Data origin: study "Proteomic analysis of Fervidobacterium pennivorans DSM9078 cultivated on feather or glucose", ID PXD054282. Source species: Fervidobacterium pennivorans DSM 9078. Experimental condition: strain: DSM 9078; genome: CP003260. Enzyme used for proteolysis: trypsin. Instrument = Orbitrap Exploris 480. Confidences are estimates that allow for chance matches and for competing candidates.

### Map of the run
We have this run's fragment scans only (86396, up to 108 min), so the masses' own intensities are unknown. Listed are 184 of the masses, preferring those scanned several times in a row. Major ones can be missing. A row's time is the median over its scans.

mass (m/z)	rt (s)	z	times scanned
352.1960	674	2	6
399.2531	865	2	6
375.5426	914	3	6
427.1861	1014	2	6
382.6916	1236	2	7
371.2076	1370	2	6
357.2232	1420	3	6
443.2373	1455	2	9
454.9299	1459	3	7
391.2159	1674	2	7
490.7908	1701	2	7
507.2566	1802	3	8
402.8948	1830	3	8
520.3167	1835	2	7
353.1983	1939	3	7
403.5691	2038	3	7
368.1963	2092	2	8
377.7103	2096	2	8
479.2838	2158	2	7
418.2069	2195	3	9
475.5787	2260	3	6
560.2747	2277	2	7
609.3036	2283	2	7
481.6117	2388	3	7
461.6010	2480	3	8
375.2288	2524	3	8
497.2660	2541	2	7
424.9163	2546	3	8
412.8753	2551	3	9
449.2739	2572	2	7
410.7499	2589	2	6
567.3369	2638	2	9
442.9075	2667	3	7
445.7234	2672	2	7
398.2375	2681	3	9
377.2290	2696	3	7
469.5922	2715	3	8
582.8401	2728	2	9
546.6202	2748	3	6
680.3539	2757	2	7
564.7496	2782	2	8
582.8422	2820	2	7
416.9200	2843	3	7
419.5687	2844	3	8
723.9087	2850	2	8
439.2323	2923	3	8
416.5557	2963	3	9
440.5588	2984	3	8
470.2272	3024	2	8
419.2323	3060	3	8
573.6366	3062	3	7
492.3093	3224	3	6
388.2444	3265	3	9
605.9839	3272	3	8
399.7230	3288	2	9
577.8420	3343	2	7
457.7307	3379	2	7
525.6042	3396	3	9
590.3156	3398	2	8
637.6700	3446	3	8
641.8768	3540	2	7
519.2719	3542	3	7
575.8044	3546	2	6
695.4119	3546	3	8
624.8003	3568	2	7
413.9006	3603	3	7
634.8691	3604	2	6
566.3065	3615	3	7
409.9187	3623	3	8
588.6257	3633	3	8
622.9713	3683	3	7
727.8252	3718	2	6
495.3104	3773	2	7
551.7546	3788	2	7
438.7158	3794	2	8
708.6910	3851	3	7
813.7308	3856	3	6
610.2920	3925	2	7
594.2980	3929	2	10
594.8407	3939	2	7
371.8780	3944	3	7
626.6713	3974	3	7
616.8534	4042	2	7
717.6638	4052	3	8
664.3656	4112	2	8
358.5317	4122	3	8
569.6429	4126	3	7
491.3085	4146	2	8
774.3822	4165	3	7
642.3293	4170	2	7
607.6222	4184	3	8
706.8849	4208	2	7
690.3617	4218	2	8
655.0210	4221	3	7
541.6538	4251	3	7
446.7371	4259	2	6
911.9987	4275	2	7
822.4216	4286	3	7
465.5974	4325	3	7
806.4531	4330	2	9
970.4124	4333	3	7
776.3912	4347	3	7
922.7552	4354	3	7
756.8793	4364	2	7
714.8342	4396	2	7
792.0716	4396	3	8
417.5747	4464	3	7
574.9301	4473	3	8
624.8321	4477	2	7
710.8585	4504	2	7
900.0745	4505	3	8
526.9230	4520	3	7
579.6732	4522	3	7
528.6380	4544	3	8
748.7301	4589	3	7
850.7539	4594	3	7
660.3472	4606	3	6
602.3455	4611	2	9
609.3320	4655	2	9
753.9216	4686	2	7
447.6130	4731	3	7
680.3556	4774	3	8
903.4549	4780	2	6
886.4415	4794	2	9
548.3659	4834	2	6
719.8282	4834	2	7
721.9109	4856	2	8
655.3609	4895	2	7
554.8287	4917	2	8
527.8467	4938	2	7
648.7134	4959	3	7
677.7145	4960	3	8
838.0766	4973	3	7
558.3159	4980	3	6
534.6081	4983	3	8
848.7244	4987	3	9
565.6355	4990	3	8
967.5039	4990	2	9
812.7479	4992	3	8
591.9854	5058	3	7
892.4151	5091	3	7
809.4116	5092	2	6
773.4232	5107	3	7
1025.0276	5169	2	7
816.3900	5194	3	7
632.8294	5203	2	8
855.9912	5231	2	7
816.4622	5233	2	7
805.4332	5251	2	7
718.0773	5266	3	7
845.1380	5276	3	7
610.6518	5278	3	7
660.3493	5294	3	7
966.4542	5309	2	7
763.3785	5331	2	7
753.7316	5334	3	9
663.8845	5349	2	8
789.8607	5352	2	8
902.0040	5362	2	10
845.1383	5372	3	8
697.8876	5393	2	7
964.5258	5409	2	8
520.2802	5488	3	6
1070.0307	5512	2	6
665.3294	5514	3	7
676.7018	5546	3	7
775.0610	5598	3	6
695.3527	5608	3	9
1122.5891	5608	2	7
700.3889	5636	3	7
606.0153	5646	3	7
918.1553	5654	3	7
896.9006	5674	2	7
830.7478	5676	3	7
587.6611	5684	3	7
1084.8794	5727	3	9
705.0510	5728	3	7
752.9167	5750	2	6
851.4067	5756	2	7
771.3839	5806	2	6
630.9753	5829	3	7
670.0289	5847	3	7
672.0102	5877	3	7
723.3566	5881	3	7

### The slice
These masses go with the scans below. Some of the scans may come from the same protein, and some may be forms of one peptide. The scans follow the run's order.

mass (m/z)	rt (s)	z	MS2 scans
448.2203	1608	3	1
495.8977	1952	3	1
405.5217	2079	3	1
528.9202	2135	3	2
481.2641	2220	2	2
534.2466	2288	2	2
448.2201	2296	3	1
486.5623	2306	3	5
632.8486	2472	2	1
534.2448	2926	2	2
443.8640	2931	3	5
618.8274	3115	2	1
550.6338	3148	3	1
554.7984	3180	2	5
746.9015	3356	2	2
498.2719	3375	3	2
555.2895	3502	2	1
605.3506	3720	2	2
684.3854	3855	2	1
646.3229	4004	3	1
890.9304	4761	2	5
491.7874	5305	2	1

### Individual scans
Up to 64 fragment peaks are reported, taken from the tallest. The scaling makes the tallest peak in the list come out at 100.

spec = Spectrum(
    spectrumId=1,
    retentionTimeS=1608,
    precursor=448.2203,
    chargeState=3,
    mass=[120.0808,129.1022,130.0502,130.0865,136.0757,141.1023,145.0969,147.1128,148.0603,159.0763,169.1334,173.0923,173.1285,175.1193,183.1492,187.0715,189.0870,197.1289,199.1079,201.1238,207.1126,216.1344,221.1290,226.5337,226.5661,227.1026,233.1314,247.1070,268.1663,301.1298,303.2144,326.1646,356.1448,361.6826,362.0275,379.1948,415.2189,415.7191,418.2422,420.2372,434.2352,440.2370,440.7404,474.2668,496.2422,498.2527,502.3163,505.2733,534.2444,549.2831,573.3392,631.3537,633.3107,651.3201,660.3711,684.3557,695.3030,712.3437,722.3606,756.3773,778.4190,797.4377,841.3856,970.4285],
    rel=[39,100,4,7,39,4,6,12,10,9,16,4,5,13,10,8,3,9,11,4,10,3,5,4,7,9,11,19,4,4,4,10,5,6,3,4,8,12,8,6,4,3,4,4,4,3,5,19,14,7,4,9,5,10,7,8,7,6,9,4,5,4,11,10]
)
Labelled peaks: 120.0808 Imm-F; 129.1022 y1-H2O; 130.0865 y1-NH3; 136.0757 Imm-Y; 147.1128 y1; 303.2144 y2; 356.1448 internal PEE; 418.2422 y3; 534.2444 y8 2+; 549.2831 y4; 712.3437 y5; 841.3856 y6; 970.4285 y7
Proposed sequence: FKPEEYMDRK
Chance of being right: 99%

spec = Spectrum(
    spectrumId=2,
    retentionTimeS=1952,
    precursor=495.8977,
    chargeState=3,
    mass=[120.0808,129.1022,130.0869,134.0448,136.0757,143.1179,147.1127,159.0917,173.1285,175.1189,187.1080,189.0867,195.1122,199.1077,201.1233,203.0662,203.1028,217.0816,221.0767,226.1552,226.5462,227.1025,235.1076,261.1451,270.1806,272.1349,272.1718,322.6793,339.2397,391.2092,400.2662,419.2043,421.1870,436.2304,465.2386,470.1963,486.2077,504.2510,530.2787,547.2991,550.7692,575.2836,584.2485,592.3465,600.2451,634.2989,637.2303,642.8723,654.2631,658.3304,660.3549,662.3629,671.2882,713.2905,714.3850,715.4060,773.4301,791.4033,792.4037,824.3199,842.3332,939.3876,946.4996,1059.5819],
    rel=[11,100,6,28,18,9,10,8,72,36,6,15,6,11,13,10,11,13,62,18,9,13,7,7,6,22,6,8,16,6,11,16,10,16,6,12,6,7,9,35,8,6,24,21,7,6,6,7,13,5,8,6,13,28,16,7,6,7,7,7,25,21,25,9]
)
Labelled peaks: 120.0808 Imm-F; 136.0757 Imm-Y; 175.1189 y1; 272.1349 b2; 322.6793 b5 2+; 391.2092 a3; 419.2043 b3; 421.1870 y3; 470.1963 y7 2+; 547.2991 b4; 584.2485 y4; 713.2905 y5; 824.3199 y6-H2O; 842.3332 y6; 939.3876 y7
Proposed sequence: RDFKPEEYMDR
Chance of being right: 99%

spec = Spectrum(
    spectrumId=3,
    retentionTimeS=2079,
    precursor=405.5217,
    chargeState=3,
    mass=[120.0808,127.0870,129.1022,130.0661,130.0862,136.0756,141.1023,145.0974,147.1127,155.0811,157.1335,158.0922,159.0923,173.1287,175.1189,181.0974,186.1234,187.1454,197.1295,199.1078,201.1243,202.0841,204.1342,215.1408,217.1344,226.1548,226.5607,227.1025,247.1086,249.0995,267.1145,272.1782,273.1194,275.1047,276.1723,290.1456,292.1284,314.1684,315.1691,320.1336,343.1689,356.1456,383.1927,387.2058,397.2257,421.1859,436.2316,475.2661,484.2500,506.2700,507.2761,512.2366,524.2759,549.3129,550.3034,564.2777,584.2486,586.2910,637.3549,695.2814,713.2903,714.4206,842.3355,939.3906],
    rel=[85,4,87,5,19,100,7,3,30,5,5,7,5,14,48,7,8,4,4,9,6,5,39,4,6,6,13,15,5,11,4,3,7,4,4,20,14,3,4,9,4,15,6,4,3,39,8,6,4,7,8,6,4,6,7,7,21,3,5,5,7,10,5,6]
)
Compared with scan 1, the neutral mass is about 128.10 Da lighter. Moved by the same mass: that scan's y2 to 175.1189 (y1 here), y3 to 290.1456 (y2 here), y4 to 421.1859 (y3 here), y5 to 584.2486 (y4 here), y6 to 713.2903 (y5 here).
Labelled peaks: 120.0808 Imm-F; 136.0756 Imm-Y; 158.0922 y1-NH3; 175.1189 y1; 199.1078 internal PE-CO; 226.1548 internal KP; 227.1025 internal PE; 273.1194 y2-NH3; 276.1723 b2; 290.1456 y2; 356.1456 internal PEE; 421.1859 y3; 484.2500 b4-H2O; 584.2486 y4; 695.2814 y5-H2O; 713.2903 y5; 842.3355 y6; 939.3906 y7
Proposed sequence: FKPEEYMDR
Chance of being right: 99%

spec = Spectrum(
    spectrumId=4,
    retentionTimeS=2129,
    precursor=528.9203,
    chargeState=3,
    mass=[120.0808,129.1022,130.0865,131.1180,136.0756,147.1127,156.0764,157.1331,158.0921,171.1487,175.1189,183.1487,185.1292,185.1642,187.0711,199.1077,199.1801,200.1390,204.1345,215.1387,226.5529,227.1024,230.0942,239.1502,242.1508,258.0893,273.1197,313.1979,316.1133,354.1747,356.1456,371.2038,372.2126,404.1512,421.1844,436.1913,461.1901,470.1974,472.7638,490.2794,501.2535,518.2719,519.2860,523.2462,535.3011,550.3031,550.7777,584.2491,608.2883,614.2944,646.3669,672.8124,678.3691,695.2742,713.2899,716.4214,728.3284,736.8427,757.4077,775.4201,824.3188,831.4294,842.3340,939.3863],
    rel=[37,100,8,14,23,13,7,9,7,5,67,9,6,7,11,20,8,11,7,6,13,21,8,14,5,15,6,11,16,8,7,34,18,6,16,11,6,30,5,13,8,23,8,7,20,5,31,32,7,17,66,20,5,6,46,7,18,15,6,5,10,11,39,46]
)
Compared with scan 2, the neutral mass is about 99.07 Da heavier. The peaks in common include scan 2's y1, y3, y4, y5, y6, y7 and y7 2+. Moved by the same mass, divided by the ion's charge: scan 2's b2 to 371.2038 (b3 here), b3 to 518.2719 (b4 here), b4 to 646.3669 (b5 here), b5 2+ to 372.2126 (b6 2+ here).
Labelled peaks: 120.0808 b2-NH3 2+; 136.0756 Imm-Y; 158.0921 y1-NH3; 175.1189 y1; 199.1077 internal PE-CO; 227.1024 internal PE; 239.1502 b2-NH3; 273.1197 y2-NH3; 354.1747 b3-NH3; 356.1456 internal PEE; 371.2038 b3; 372.2126 b6 2+; 421.1844 y3; 461.1901 y7-H2O 2+; 470.1974 y7 2+; 490.2794 a4; 501.2535 b8 2+; 518.2719 b4; 523.2462 p-NH3 3+; 584.2491 y4; 646.3669 b5; 695.2742 y5-H2O; 713.2899 y5; 824.3188 y6-H2O; 842.3340 y6; 939.3863 y7
Proposed sequence: VRDFKPEEYMDR
Chance of being right: 99%

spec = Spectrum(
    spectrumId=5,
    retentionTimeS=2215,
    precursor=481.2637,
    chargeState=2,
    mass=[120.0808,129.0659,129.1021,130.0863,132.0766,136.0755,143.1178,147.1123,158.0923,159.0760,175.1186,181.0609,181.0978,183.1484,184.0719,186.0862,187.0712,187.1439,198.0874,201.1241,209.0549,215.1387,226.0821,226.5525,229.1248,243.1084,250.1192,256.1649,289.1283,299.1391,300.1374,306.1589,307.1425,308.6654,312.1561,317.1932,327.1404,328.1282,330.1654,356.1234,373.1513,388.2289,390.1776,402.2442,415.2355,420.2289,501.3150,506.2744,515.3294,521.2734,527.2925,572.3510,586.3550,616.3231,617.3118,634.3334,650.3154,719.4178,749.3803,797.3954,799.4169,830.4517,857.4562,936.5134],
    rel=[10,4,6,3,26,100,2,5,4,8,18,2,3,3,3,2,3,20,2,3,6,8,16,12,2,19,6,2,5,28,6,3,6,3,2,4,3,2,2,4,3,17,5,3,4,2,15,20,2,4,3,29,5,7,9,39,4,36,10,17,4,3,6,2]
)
Labelled peaks: 120.0808 Imm-F; 158.0923 y1-NH3; 175.1186 y1; 226.0821 b2-NH3; 243.1084 b2; 256.1649 internal AIA; 317.1932 y3; 373.1513 b3-NH3; 388.2289 y4; 390.1776 b3; 501.3150 y5; 572.3510 y6; 719.4178 y7; 830.4517 y8-NH3
Proposed sequence: NQFAIAAAR
Chance of being right: 99%

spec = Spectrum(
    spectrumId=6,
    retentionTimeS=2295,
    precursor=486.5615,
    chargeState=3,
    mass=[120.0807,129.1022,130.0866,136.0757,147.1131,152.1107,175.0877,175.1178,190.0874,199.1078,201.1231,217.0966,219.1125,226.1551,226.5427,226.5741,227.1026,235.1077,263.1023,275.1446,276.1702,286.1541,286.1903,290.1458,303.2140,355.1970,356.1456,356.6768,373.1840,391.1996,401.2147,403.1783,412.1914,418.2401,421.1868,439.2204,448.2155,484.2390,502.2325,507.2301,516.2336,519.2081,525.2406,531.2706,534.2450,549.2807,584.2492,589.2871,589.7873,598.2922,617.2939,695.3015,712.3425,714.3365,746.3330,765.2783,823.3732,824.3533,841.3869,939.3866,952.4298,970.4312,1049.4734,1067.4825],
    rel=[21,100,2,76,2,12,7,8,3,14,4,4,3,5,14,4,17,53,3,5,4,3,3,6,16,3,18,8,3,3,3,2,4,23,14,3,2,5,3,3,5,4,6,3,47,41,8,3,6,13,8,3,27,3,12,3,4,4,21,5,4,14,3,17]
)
Compared with scan 1, the neutral mass is about 115.02 Da heavier. Recurring here: scan 1's y1, y2, y3, y4, y5, y6, y7 and y8 2+.
Labelled peaks: 120.0807 Imm-F; 129.1022 y1-H2O; 130.0866 y1-NH3; 136.0757 Imm-Y; 147.1131 y1; 152.1107 y2 2+; 199.1078 internal PE-CO; 226.1551 internal KP; 227.1026 internal PE; 235.1077 a2; 263.1023 b2; 275.1446 y4 2+; 276.1702 internal FK; 286.1903 y2-NH3; 303.2140 y2; 355.1970 internal KPE; 356.1456 internal PEE; 356.6768 y5 2+; 373.1840 b3-H2O; 391.1996 b3; 401.2147 y3-NH3; 403.1783 internal MDR; 412.1914 y6-H2O 2+; 418.2401 y3; 484.2390 internal KPEE; 519.2081 internal PEEY; 525.2406 y8-H2O 2+; 531.2706 y4-H2O; 534.2450 y8 2+; 549.2807 y4; 589.2871 y9-H2O 2+; 598.2922 y9 2+; 617.2939 b5; 712.3425 y5; 746.3330 b6; 765.2783 internal PEEYMD; 823.3732 y6-H2O; 824.3533 y6-NH3; 841.3869 y6; 970.4312 y7; 1049.4734 y8-H2O; 1067.4825 y8
Proposed sequence: DFKPEEYMDRK
Chance of being right: 99%

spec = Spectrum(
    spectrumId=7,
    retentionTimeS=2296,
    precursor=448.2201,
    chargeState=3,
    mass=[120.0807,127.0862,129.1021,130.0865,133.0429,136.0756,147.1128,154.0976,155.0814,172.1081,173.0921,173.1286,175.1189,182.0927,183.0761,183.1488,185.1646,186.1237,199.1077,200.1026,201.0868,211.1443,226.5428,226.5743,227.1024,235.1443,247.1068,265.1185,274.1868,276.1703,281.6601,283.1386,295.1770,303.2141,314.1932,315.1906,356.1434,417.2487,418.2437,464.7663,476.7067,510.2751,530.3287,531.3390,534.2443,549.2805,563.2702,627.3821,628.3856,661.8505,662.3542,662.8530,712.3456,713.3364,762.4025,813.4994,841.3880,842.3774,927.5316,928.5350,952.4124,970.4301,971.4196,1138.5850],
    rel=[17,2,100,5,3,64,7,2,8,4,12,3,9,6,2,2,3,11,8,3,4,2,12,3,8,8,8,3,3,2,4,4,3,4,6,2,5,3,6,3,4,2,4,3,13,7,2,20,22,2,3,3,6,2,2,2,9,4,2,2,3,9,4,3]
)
The same precursor as scan 1, but 11 min later. Recurring here: that scan's y1, y2, y3, y4, y5, y6, y7 and y8 2+.
Labelled peaks: 120.0807 Imm-F; 129.1021 y1-H2O; 130.0865 y1-NH3; 136.0756 Imm-Y; 147.1128 y1; 276.1703 b2; 303.2141 y2; 356.1434 internal PEE; 418.2437 y3; 534.2443 y8 2+; 549.2805 y4; 712.3456 y5; 841.3880 y6; 952.4124 y7-H2O; 970.4301 y7
Proposed sequence: FKPEEYMDRK
Chance of being right: 99%

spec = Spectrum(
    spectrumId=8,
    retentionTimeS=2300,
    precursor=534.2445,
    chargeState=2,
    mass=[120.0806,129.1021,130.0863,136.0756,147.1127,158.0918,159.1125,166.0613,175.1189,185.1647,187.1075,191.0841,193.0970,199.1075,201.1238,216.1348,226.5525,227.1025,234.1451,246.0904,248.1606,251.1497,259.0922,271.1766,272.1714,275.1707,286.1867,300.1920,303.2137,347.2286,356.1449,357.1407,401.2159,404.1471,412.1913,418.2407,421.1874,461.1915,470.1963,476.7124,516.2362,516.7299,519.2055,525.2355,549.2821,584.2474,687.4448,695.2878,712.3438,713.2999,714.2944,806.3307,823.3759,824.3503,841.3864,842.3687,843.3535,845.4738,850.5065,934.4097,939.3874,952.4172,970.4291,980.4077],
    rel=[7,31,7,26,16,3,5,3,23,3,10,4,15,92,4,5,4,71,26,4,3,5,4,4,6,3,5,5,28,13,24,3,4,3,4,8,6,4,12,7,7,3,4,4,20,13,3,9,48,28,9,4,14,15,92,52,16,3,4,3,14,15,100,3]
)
Compared with scan 7, the neutral mass is about 275.16 Da lighter. Shared peaks include scan 7's y1, y2, y3, y4, y5, y6 and y7.
Labelled peaks: 129.1021 y1-H2O; 130.0863 y1-NH3; 136.0756 Imm-Y; 147.1127 y1; 199.1075 a2; 227.1025 b2; 259.0922 internal EE; 286.1867 y2-NH3; 303.2137 y2; 356.1449 b3; 401.2159 y3-NH3; 412.1913 y6-H2O 2+; 418.2407 y3; 461.1915 b7 2+; 476.7124 y7-H2O 2+; 519.2055 b4; 525.2355 p-H2O 2+; 549.2821 y4; 712.3438 y5; 823.3759 y6-H2O; 841.3864 y6; 952.4172 y7-H2O; 970.4291 y7
Proposed sequence: PEEYMDRK
Chance of being right: 99%

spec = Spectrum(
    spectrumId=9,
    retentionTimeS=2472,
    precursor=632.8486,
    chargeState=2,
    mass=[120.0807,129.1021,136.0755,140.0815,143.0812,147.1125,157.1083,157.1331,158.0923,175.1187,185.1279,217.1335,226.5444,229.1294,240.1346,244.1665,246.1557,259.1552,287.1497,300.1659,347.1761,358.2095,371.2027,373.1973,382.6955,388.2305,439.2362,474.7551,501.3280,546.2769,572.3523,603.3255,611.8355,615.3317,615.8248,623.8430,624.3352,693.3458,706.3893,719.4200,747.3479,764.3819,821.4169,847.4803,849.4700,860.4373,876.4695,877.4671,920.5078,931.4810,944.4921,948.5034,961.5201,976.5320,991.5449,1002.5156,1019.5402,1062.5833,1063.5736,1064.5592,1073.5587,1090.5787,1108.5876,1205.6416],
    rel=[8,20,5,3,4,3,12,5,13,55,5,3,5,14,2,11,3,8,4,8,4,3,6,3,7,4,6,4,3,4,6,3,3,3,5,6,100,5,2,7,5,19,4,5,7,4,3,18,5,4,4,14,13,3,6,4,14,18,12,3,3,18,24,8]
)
Compared with scan 5, the neutral mass is about 303.17 Da heavier. Shared peaks include that scan's y1, y4, y6 and y7. Moved by the same mass: that scan's b2 to 546.2769 (b4 here), b3 to 693.3458 (b5 here).
Labelled peaks: 120.0807 Imm-F; 143.0812 internal AA; 157.1083 y1-H2O; 157.1331 internal AI-CO; 158.0923 y1-NH3; 175.1187 y1; 185.1279 internal AI; 229.1294 y2-NH3; 246.1557 y2; 287.1497 b2-NH3; 300.1659 y3-NH3; 347.1761 b5 2+; 371.2027 y4-NH3; 382.6955 b6 2+; 388.2305 y4; 439.2362 b7 2+; 474.7551 b8 2+; 546.2769 b4; 572.3523 y6; 623.8430 p-H2O 2+; 624.3352 p-NH3 2+; 693.3458 b5; 719.4200 y7; 764.3819 b6; 847.4803 y8; 849.4700 a7; 860.4373 b7-NH3; 877.4671 b7; 920.5078 a8; 931.4810 b8-NH3; 944.4921 y9-NH3; 948.5034 b8; 961.5201 y9; 991.5449 a9; 1002.5156 b9-NH3; 1019.5402 b9; 1062.5833 a10; 1073.5587 b10-NH3; 1090.5787 b10; 1108.5876 y10
Proposed sequence: RFNQFAIAAAR
Chance of being right: 99%

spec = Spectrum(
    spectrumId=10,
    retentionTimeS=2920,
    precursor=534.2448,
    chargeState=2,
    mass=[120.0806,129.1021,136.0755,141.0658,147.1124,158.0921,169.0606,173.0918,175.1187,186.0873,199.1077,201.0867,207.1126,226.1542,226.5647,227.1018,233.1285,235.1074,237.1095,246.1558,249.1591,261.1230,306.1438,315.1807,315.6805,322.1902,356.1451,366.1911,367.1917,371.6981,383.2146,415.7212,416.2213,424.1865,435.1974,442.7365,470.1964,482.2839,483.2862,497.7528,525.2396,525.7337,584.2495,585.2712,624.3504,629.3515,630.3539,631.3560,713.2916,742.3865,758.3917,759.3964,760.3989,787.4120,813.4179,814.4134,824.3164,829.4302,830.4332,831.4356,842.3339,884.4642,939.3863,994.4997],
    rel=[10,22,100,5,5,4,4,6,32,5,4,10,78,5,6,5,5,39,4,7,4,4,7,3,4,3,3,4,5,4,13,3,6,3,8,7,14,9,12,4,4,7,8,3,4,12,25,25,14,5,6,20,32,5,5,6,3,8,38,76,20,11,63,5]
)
Relative to scan 3, this peptide measures about 147.07 Da lighter. The peaks in common include scan 3's y1, y4, y5, y6 and y7.
Labelled peaks: 136.0755 Imm-Y; 158.0921 y1-NH3; 175.1187 y1; 226.1542 b2; 356.1451 internal PEE; 470.1964 y7 2+; 525.2396 p-H2O 2+; 525.7337 p-NH3 2+; 584.2495 y4; 713.2916 y5; 824.3164 y6-H2O; 842.3339 y6; 939.3863 y7
Proposed sequence: KPEEYMDR
Chance of being right: 99%

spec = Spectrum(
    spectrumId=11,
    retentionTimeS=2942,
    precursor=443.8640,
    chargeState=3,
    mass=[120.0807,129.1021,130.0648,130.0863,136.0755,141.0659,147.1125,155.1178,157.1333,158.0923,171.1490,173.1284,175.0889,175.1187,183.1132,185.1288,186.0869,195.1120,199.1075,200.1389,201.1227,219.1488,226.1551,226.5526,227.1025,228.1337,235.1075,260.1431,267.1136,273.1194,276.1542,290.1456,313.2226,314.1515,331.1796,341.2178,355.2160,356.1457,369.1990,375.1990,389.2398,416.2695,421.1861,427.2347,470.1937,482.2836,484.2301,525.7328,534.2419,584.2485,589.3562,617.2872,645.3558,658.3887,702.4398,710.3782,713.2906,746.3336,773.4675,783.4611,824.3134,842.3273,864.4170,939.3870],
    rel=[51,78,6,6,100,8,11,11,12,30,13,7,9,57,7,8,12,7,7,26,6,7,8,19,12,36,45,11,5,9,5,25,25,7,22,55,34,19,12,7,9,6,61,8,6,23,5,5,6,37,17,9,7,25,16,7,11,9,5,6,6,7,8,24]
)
Relative to scan 3, this peptide measures about 115.03 Da heavier. Recurring here: that scan's y1, y2, y3, y4, y5, y6 and y7.
Labelled peaks: 120.0807 Imm-F; 136.0755 Imm-Y; 158.0923 y1-NH3; 175.1187 y1; 199.1075 internal PE-CO; 226.1551 internal KP; 227.1025 internal PE; 235.1075 a2; 273.1194 y2-NH3; 290.1456 y2; 356.1457 internal PEE; 421.1861 y3; 470.1937 y7 2+; 525.7328 y8-NH3 2+; 534.2419 y8 2+; 584.2485 y4; 617.2872 b5; 713.2906 y5; 746.3336 b6; 824.3134 y6-H2O; 842.3273 y6; 939.3870 y7
Proposed sequence: DFKPEEYMDR
Chance of being right: 99%

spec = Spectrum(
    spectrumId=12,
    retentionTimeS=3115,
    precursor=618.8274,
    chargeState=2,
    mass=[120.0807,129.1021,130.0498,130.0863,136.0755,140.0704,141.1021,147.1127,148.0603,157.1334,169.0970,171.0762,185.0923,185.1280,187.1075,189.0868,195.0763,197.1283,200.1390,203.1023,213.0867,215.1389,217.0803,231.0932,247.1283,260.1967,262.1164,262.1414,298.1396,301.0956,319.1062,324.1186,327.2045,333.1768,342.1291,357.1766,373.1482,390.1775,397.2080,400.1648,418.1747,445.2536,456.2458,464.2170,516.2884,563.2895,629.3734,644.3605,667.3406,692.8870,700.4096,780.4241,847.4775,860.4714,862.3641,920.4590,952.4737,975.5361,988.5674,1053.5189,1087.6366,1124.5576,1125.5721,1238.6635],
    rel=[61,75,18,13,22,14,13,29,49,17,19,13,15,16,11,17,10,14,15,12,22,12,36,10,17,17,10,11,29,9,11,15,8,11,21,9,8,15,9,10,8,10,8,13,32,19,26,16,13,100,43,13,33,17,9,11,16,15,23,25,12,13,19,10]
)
Labelled peaks: 120.0807 Imm-F; 130.0498 y1-NH3; 262.1164 b2; 327.2045 internal AIAA; 373.1482 b3-NH3; 390.1775 b3; 445.2536 y4; 516.2884 y5; 629.3734 y6; 700.4096 y7; 847.4775 y8; 975.5361 y9
Proposed sequence: FNQFAIAAARQ
Chance of being right: 99%

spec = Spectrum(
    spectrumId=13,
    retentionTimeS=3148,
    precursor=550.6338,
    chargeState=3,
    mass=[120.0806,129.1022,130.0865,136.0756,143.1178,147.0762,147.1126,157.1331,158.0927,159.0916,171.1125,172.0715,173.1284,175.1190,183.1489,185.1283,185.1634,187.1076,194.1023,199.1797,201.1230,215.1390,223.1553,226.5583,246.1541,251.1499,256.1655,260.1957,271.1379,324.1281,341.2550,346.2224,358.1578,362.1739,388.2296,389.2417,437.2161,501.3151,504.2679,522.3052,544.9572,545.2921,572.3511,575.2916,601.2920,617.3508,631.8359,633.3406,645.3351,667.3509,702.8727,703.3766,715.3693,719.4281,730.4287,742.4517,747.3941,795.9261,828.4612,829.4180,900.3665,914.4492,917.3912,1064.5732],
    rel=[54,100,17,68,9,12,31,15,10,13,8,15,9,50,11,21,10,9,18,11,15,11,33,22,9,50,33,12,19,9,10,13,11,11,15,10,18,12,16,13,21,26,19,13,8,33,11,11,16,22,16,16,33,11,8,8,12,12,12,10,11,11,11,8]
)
Against scan 9, this peptide measures about 385.20 Da heavier. Shared peaks include scan 9's y1, y2, y4 and y6. Moved by the same mass, divided by the ion's charge: scan 9's b6 2+ to 575.2916 (b9 2+ here), b7 2+ to 631.8359 (b10 2+ here), b8 2+ to 667.3509 (b11 2+ here).
Labelled peaks: 120.0806 Imm-F; 158.0927 y1-NH3; 175.1190 y1; 246.1541 y2; 256.1655 internal AIA; 388.2296 y4; 501.3151 y5; 544.9572 p-NH3 3+; 545.2921 p-NH3 3+ isotope; 572.3511 y6; 575.2916 b9 2+; 631.8359 b10 2+; 633.3406 y11 2+; 667.3509 b11 2+; 702.8727 b12 2+; 703.3766 b12 2+ isotope; 747.3941 y13 2+; 914.4492 b7-NH3
Proposed sequence: RLDRFNQ[+0.9840]FAIAAAR
Chance of being right: 60%
Not ruled out: RLDRFN[+0.9840]QFAIAAAR 35%
Too few site-determining ions to place the modification firmly.

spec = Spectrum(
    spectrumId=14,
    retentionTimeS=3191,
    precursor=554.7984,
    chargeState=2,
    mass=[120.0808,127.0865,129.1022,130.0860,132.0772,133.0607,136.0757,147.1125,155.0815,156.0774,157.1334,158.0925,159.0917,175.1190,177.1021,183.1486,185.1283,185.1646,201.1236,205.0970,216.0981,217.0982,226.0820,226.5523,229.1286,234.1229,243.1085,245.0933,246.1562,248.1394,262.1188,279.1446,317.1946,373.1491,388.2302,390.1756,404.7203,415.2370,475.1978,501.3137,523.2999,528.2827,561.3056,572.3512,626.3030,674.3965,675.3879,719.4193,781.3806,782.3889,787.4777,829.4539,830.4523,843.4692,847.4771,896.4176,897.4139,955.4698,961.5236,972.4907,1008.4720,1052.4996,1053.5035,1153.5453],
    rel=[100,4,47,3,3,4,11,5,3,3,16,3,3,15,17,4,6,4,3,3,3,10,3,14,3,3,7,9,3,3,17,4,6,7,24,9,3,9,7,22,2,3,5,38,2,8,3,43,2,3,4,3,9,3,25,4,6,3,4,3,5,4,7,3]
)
Compared with scan 12, this peptide measures about 128.06 Da lighter. The peaks in common include scan 12's b2 and b3. Moved by the same mass: that scan's y4 to 317.1946 (y3 here), y5 to 388.2302 (y4 here), y6 to 501.3137 (y5 here), y7 to 572.3512 (y6 here), y8 to 719.4193 (y7 here).
Labelled peaks: 120.0808 Imm-F; 157.1334 internal AI-CO; 158.0925 y1-NH3; 175.1190 y1; 185.1283 internal AI; 229.1286 y2-NH3; 234.1229 a2; 243.1085 internal NQ; 245.0933 b2-NH3; 246.1562 y2; 262.1188 b2; 317.1946 y3; 373.1491 b3-NH3; 388.2302 y4; 390.1756 b3; 501.3137 y5; 572.3512 y6; 719.4193 y7; 830.4523 y8-NH3; 847.4771 y8; 961.5236 y9
Proposed sequence: FNQFAIAAAR
Chance of being right: 99%
Probably mixed in: GFFGPTGVDEEYRGK (3+), giving 147.1125 y1; 205.0970 b2; 523.2999 y4; 781.3806 y6; 1052.4996 y9; 1153.5453 y10

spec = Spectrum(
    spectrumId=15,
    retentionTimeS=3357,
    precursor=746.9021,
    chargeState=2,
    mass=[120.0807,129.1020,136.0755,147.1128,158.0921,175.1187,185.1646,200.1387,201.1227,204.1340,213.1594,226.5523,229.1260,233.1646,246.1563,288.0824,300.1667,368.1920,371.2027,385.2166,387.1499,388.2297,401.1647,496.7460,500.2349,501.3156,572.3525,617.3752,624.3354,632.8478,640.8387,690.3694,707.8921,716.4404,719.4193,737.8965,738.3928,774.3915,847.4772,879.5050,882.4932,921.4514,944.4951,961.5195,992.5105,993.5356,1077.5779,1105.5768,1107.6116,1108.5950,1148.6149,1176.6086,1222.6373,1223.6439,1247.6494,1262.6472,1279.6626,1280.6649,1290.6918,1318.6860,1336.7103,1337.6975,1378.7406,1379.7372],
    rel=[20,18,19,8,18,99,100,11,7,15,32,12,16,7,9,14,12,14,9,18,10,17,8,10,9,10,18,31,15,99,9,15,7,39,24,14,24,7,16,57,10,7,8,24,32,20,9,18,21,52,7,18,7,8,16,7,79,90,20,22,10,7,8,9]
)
Relative to scan 9, this peptide measures about 228.11 Da heavier. Shared peaks include that scan's y1, y2, y4, y6, y7, y8, y9 and y10. Moved by the same mass, divided by the ion's charge: scan 9's b4 to 774.3915 (b6 here), b5 to 921.4514 (b7 here), b6 to 992.5105 (b8 here), b6 2+ to 496.7460 (b8 2+ here), b7 to 1105.5768 (b9 here).
Labelled peaks: 120.0807 Imm-F; 158.0921 y1-NH3; 175.1187 y1; 201.1227 a2; 229.1260 y2-NH3; 246.1563 y2; 300.1667 y3-NH3; 368.1920 b3-NH3; 371.2027 y4-NH3; 385.2166 b3; 388.2297 y4; 496.7460 b8 2+; 501.3156 y5; 572.3525 y6; 624.3354 b11 2+; 632.8478 y11 2+; 690.3694 y12 2+; 719.4193 y7; 737.8965 p-H2O 2+; 738.3928 p-NH3 2+; 774.3915 b6; 847.4772 y8; 921.4514 b7; 944.4951 y9-NH3; 961.5195 y9; 992.5105 b8; 1077.5779 a9; 1105.5768 b9; 1108.5950 y10; 1148.6149 a10; 1176.6086 b10; 1247.6494 b11; 1290.6918 a12; 1318.6860 b12; 1379.7372 y12
Proposed sequence: LDRFNQFAIAAAR
Chance of being right: 99%

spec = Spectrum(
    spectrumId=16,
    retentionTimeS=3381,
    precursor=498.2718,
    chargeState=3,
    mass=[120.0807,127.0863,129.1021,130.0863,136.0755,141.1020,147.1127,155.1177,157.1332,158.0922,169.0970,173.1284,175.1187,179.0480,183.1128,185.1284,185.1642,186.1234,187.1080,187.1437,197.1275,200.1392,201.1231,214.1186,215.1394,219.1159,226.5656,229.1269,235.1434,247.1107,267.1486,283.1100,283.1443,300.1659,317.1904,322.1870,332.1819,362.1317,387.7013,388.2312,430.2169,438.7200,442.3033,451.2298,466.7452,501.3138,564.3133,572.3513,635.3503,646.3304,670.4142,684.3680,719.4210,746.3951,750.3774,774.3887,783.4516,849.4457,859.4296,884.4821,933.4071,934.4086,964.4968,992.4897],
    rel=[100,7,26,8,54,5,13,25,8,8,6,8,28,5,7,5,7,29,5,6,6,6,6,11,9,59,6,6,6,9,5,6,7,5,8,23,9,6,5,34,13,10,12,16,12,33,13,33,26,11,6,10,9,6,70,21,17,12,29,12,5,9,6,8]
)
Same neutral mass as scan 15, in a different charge state and at about the same time. Recurring here: that scan's b6, b8, y1, y4, y5, y6 and y7.
Labelled peaks: 120.0807 Imm-F; 158.0922 y1-NH3; 175.1187 y1; 201.1231 a2; 214.1186 internal AAA; 229.1269 y2-NH3; 300.1659 y3-NH3; 317.1904 y3; 387.7013 b6 2+; 388.2312 y4; 501.3138 y5; 572.3513 y6; 646.3304 b5; 719.4210 y7; 746.3951 a6; 774.3887 b6; 964.4968 a8; 992.4897 b8
Proposed sequence: LDRFNQFAIAAAR
Chance of being right: 99%
Probably mixed in: M[+15.9949]VDAIEFR (2+), giving 247.1107 b2; 322.1870 y2; 451.2298 y3; 564.3133 y4; 635.3503 y5; 750.3774 y6; 849.4457 y7

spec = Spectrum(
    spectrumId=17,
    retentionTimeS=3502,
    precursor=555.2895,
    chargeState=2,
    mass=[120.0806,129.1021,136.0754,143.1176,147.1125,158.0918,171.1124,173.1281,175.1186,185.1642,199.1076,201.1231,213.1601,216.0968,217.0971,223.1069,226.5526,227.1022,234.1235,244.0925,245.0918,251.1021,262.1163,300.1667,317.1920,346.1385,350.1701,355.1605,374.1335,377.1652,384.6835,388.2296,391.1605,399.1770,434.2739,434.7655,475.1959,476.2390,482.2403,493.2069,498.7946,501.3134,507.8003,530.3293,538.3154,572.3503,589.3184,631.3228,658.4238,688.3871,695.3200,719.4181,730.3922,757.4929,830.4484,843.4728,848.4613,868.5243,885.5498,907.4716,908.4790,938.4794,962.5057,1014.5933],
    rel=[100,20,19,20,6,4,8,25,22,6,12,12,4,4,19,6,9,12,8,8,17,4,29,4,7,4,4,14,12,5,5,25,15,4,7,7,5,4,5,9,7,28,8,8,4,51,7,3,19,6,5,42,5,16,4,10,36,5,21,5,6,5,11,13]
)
Against scan 14, the neutral mass is about 0.98 Da heavier. Shared peaks include that scan's b2, y1, y3, y4, y5, y6 and y7. Moved by the same mass: that scan's b3 to 391.1605, y8 to 848.4613, y9 to 962.5057.
Labelled peaks: 120.0806 Imm-F; 158.0918 y1-NH3; 175.1186 y1; 216.0968 internal NQ[+0.9840]-CO; 234.1235 a2; 244.0925 internal NQ[+0.9840]; 245.0918 b2-NH3; 262.1163 b2; 300.1667 y3-NH3; 317.1920 y3; 374.1335 b3-NH3; 388.2296 y4; 391.1605 b3; 501.3134 y5; 572.3503 y6; 719.4181 y7; 848.4613 y8; 962.5057 y9
Proposed sequence: FNQ[+0.9840]FAIAAAR
Chance of being right: 99%

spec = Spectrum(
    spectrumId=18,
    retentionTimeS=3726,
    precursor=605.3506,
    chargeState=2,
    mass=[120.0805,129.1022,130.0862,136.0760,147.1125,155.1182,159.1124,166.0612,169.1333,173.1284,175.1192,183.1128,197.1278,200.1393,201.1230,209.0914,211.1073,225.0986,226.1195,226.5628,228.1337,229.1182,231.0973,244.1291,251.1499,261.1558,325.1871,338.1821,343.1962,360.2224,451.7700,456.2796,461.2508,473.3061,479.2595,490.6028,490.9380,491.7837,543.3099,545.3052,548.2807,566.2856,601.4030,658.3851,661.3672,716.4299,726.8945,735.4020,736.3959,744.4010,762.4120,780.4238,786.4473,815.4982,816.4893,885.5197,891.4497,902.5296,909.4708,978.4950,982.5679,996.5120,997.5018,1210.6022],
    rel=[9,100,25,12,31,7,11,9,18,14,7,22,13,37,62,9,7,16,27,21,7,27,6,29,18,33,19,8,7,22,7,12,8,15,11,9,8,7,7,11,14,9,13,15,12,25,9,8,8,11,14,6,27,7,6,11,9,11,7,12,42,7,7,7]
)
Labelled peaks: 175.1192 y1; 200.1393 a2; 211.1073 b2-NH3; 228.1337 b2; 325.1871 b3; 491.7837 y9 2+; 545.3052 y5; 658.3851 y6; 786.4473 y7; 885.5197 y8; 982.5679 y9
Proposed sequence: NLPVQIAAEVR
Chance of being right: 99%

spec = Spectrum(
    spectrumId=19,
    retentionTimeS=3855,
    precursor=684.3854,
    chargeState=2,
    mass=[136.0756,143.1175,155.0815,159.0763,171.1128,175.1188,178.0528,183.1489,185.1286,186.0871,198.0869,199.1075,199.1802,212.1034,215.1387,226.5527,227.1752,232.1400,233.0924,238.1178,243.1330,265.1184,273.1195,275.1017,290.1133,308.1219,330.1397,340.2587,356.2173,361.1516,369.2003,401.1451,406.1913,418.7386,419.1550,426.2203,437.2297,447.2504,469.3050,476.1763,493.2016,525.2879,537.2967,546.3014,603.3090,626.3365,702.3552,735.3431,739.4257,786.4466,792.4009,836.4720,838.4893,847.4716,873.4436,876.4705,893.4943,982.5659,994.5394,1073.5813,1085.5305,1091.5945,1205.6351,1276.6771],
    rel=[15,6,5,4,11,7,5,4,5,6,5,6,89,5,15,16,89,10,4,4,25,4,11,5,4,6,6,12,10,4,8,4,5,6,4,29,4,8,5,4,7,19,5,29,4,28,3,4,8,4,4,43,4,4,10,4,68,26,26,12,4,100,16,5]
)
Labelled peaks: 159.0763 b2; 175.1188 y1; 273.1195 b3; 786.4466 y7; 982.5659 y9
Proposed sequence: ASNLPVQIAAEVR
Chance of being right: 25%

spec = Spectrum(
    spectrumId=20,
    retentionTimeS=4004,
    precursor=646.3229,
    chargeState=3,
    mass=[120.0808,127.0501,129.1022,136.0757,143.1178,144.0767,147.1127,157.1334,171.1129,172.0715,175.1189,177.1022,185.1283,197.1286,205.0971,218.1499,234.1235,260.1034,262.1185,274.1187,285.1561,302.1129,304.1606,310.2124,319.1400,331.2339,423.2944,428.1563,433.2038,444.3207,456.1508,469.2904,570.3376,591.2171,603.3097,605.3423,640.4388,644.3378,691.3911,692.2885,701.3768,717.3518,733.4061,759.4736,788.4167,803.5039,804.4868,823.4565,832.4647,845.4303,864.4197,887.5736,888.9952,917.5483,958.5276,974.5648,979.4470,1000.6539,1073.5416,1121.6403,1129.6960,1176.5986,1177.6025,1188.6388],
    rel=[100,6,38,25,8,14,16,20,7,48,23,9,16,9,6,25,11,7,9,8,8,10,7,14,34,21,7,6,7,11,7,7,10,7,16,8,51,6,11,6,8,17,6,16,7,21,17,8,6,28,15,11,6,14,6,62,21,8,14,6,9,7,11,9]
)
Labelled peaks: 120.0808 Imm-F; 175.1189 y1; 285.1561 internal NGI; 304.1606 y2; 319.1400 internal FNG; 433.2038 y3; 469.2904 b4; 570.3376 b5; 603.3097 y5; 701.3768 b6; 717.3518 y6; 845.4303 b8; 864.4197 y7; 979.4470 y8; 1073.5416 b10
Proposed sequence: RQAITMSGLDFNGIEER
Chance of being right: 99%

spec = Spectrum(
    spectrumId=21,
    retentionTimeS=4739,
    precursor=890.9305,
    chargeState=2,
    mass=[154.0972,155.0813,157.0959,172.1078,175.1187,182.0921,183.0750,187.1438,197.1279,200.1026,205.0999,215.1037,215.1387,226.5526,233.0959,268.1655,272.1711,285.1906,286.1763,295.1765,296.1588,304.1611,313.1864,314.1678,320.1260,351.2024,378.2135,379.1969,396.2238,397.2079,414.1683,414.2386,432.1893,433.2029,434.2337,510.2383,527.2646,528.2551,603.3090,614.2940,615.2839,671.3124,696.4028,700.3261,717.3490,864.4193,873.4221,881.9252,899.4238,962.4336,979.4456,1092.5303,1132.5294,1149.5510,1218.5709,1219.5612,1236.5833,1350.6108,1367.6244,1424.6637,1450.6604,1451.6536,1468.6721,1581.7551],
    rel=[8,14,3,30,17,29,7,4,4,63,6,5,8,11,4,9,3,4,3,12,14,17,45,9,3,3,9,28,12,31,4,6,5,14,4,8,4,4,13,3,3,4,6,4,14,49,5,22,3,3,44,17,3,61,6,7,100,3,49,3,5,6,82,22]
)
Relative to scan 20, the neutral mass is about 156.10 Da lighter. Recurring here: that scan's y1, y2, y3, y5, y6, y7 and y8. Shifted by that mass: scan 20's b4 to 313.1864 (b3 here), b5 to 414.2386 (b4 here).
Labelled peaks: 172.1078 a2; 175.1187 y1; 182.0921 b2-H2O; 183.0750 b2-NH3; 187.1438 internal IT-CO; 197.1279 internal IT-H2O; 200.1026 b2; 205.0999 internal TM-CO; 215.1387 internal IT; 233.0959 internal TM; 268.1655 internal AIT-H2O; 285.1906 a3; 286.1763 internal AIT; 295.1765 b3-H2O; 296.1588 b3-NH3; 304.1611 y2; 313.1864 b3; 320.1260 internal TMS; 396.2238 b4-H2O; 397.2079 b4-NH3; 414.2386 b4; 433.2029 y3; 527.2646 b5-H2O; 603.3090 y5; 614.2940 b6-H2O; 615.2839 b6-NH3; 671.3124 b7-H2O; 700.3261 y6-NH3; 717.3490 y6; 864.4193 y7; 881.9252 p-H2O 2+; 899.4238 b9-H2O; 979.4456 y8; 1092.5303 y9; 1132.5294 y10-NH3; 1149.5510 y10; 1218.5709 y11-H2O; 1219.5612 y11-NH3; 1236.5833 y11; 1367.6244 y12; 1450.6604 y13-H2O; 1451.6536 y13-NH3; 1468.6721 y13; 1581.7551 y14
Proposed sequence: QAITMSGLDFNGIEER
Chance of being right: 99%

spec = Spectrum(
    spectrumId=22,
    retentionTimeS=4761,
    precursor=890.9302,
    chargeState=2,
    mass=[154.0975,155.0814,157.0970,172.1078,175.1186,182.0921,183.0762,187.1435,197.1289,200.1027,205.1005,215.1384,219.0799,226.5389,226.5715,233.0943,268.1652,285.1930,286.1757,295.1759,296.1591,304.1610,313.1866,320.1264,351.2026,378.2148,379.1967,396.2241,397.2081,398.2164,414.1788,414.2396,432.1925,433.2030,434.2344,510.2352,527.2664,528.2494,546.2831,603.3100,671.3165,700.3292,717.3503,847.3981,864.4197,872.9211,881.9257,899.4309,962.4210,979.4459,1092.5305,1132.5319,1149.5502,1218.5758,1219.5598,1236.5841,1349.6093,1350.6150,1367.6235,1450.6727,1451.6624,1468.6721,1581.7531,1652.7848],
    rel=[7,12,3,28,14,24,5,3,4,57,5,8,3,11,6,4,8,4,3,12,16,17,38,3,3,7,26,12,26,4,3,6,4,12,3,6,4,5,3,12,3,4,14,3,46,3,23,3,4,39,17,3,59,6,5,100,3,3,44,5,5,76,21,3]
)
The same precursor as scan 21 and at about the same time. The peaks in common include that scan's y7, y8, y9, y10, y11, y12, y13 and y14.
Labelled peaks: 172.1078 a2; 175.1186 y1; 182.0921 b2-H2O; 183.0762 b2-NH3; 187.1435 internal IT-CO; 197.1289 internal IT-H2O; 200.1027 b2; 205.1005 internal TM-CO; 215.1384 internal IT; 219.0799 internal MS; 233.0943 internal TM; 268.1652 internal AIT-H2O; 285.1930 a3; 286.1757 internal AIT; 295.1759 b3-H2O; 296.1591 b3-NH3; 304.1610 y2; 313.1866 b3; 320.1264 internal TMS; 396.2241 b4-H2O; 397.2081 b4-NH3; 433.2030 y3; 527.2664 b5-H2O; 528.2494 b5-NH3; 546.2831 y4; 603.3100 y5; 671.3165 b7-H2O; 700.3292 y6-NH3; 717.3503 y6; 847.3981 y7-NH3; 864.4197 y7; 881.9257 p-H2O 2+; 899.4309 b9-H2O; 962.4210 y8-NH3; 979.4459 y8; 1092.5305 y9; 1132.5319 y10-NH3; 1149.5502 y10; 1218.5758 y11-H2O; 1219.5598 y11-NH3; 1236.5841 y11; 1349.6093 y12-H2O; 1350.6150 y12-H2O isotope; 1367.6235 y12; 1450.6727 y13-H2O; 1468.6721 y13; 1581.7531 y14; 1652.7848 y15
Proposed sequence: QAITMSGLDFNGIEER
Chance of being right: 99%

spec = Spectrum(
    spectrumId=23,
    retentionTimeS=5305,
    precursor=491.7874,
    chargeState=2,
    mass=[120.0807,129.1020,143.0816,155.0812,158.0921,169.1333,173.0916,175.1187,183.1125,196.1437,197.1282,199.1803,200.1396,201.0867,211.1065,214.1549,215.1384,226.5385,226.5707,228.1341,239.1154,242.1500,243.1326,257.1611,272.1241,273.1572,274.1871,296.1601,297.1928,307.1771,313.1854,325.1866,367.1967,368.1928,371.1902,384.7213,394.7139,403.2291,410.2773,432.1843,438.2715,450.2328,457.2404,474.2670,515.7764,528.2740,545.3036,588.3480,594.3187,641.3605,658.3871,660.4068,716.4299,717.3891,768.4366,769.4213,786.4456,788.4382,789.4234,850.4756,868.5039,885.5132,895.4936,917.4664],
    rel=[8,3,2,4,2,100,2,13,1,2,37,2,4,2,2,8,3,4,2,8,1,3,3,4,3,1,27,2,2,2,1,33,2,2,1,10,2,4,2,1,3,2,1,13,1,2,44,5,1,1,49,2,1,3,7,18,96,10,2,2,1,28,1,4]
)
Relative to scan 18, the neutral mass is about 227.13 Da lighter. Shared peaks include that scan's y1, y5, y6, y7 and y8.
Labelled peaks: 143.0816 internal AA; 158.0921 y1-NH3; 169.1333 a2; 173.0916 internal AE-CO; 175.1187 y1; 197.1282 b2; 200.1396 internal VQ-CO; 201.0867 internal AE; 214.1549 internal QI-CO; 228.1341 internal VQ; 242.1500 internal QI; 257.1611 y2-NH3; 272.1241 internal AAE; 273.1572 y5 2+; 274.1871 y2; 297.1928 a3; 307.1771 b3-H2O; 313.1854 internal QIA; 325.1866 b3; 371.1902 internal AAEV; 384.7213 y7-H2O 2+; 403.2291 y3; 410.2773 a4; 438.2715 b4; 457.2404 y4-NH3; 474.2670 y4; 528.2740 y5-NH3; 545.3036 y5; 641.3605 y6-NH3; 658.3871 y6; 768.4366 y7-H2O; 769.4213 y7-NH3; 786.4456 y7; 885.5132 y8
Proposed sequence: PVQIAAEVR
Chance of being right: 99%

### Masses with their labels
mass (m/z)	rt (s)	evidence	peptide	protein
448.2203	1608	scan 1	FKPEEYMDRK	3-oxoacyl-[acyl-carrier-protein] synthase 2 (H9UBW0)
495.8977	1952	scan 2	RDFKPEEYMDR	3-oxoacyl-[acyl-carrier-protein] synthase 2 (H9UBW0)
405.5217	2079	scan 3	FKPEEYMDR	3-oxoacyl-[acyl-carrier-protein] synthase 2 (H9UBW0)
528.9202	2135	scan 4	VRDFKPEEYMDR	3-oxoacyl-[acyl-carrier-protein] synthase 2 (H9UBW0)
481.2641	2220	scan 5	NQFAIAAAR	3-oxoacyl-[acyl-carrier-protein] synthase 2 (H9UBW0)
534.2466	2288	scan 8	PEEYMDRK	3-oxoacyl-[acyl-carrier-protein] synthase 2 (H9UBW0)
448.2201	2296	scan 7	FKPEEYMDRK	3-oxoacyl-[acyl-carrier-protein] synthase 2 (H9UBW0)
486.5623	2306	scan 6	DFKPEEYMDRK	3-oxoacyl-[acyl-carrier-protein] synthase 2 (H9UBW0)
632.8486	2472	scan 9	RFNQFAIAAAR	3-oxoacyl-[acyl-carrier-protein] synthase 2 (H9UBW0)
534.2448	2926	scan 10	KPEEYMDR	3-oxoacyl-[acyl-carrier-protein] synthase 2 (H9UBW0)
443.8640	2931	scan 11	DFKPEEYMDR	3-oxoacyl-[acyl-carrier-protein] synthase 2 (H9UBW0)
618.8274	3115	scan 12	FNQFAIAAARQ	3-oxoacyl-[acyl-carrier-protein] synthase 2 (H9UBW0)
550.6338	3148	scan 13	RLDRFNQ[+0.9840]FAIAAAR (site uncertain)	3-oxoacyl-[acyl-carrier-protein] synthase 2 (H9UBW0)
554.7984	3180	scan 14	FNQFAIAAAR	3-oxoacyl-[acyl-carrier-protein] synthase 2 (H9UBW0)
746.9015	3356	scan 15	LDRFNQFAIAAAR	3-oxoacyl-[acyl-carrier-protein] synthase 2 (H9UBW0)
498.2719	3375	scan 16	LDRFNQFAIAAAR	3-oxoacyl-[acyl-carrier-protein] synthase 2 (H9UBW0)
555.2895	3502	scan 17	FNQ[+0.9840]FAIAAAR	3-oxoacyl-[acyl-carrier-protein] synthase 2 (H9UBW0)
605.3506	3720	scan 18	NLPVQIAAEVR	3-oxoacyl-[acyl-carrier-protein] synthase 2 (H9UBW0)
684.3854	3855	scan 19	ASNLPVQIAAEVR (only a guess)	3-oxoacyl-[acyl-carrier-protein] synthase 2 (H9UBW0), if the peptide is right
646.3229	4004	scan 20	RQAITMSGLDFNGIEER	3-oxoacyl-[acyl-carrier-protein] synthase 2 (H9UBW0)
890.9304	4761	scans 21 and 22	QAITMSGLDFNGIEER	3-oxoacyl-[acyl-carrier-protein] synthase 2 (H9UBW0)
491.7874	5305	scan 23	PVQIAAEVR	3-oxoacyl-[acyl-carrier-protein] synthase 2 (H9UBW0)

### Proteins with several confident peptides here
- Scans 1, 2, 3, 4, 5, 6, 7, 8, 9, 10, 11, 12, 13, 14, 15, 16, 17, 18, 20, 21, 22 and 23: 18 peptides of 3-oxoacyl-[acyl-carrier-protein] synthase 2 (Ferpe_0891, H9UBW0). These scans cover residues 44-65 and 69-98 of its 411 residues. Scan 19 may belong here too.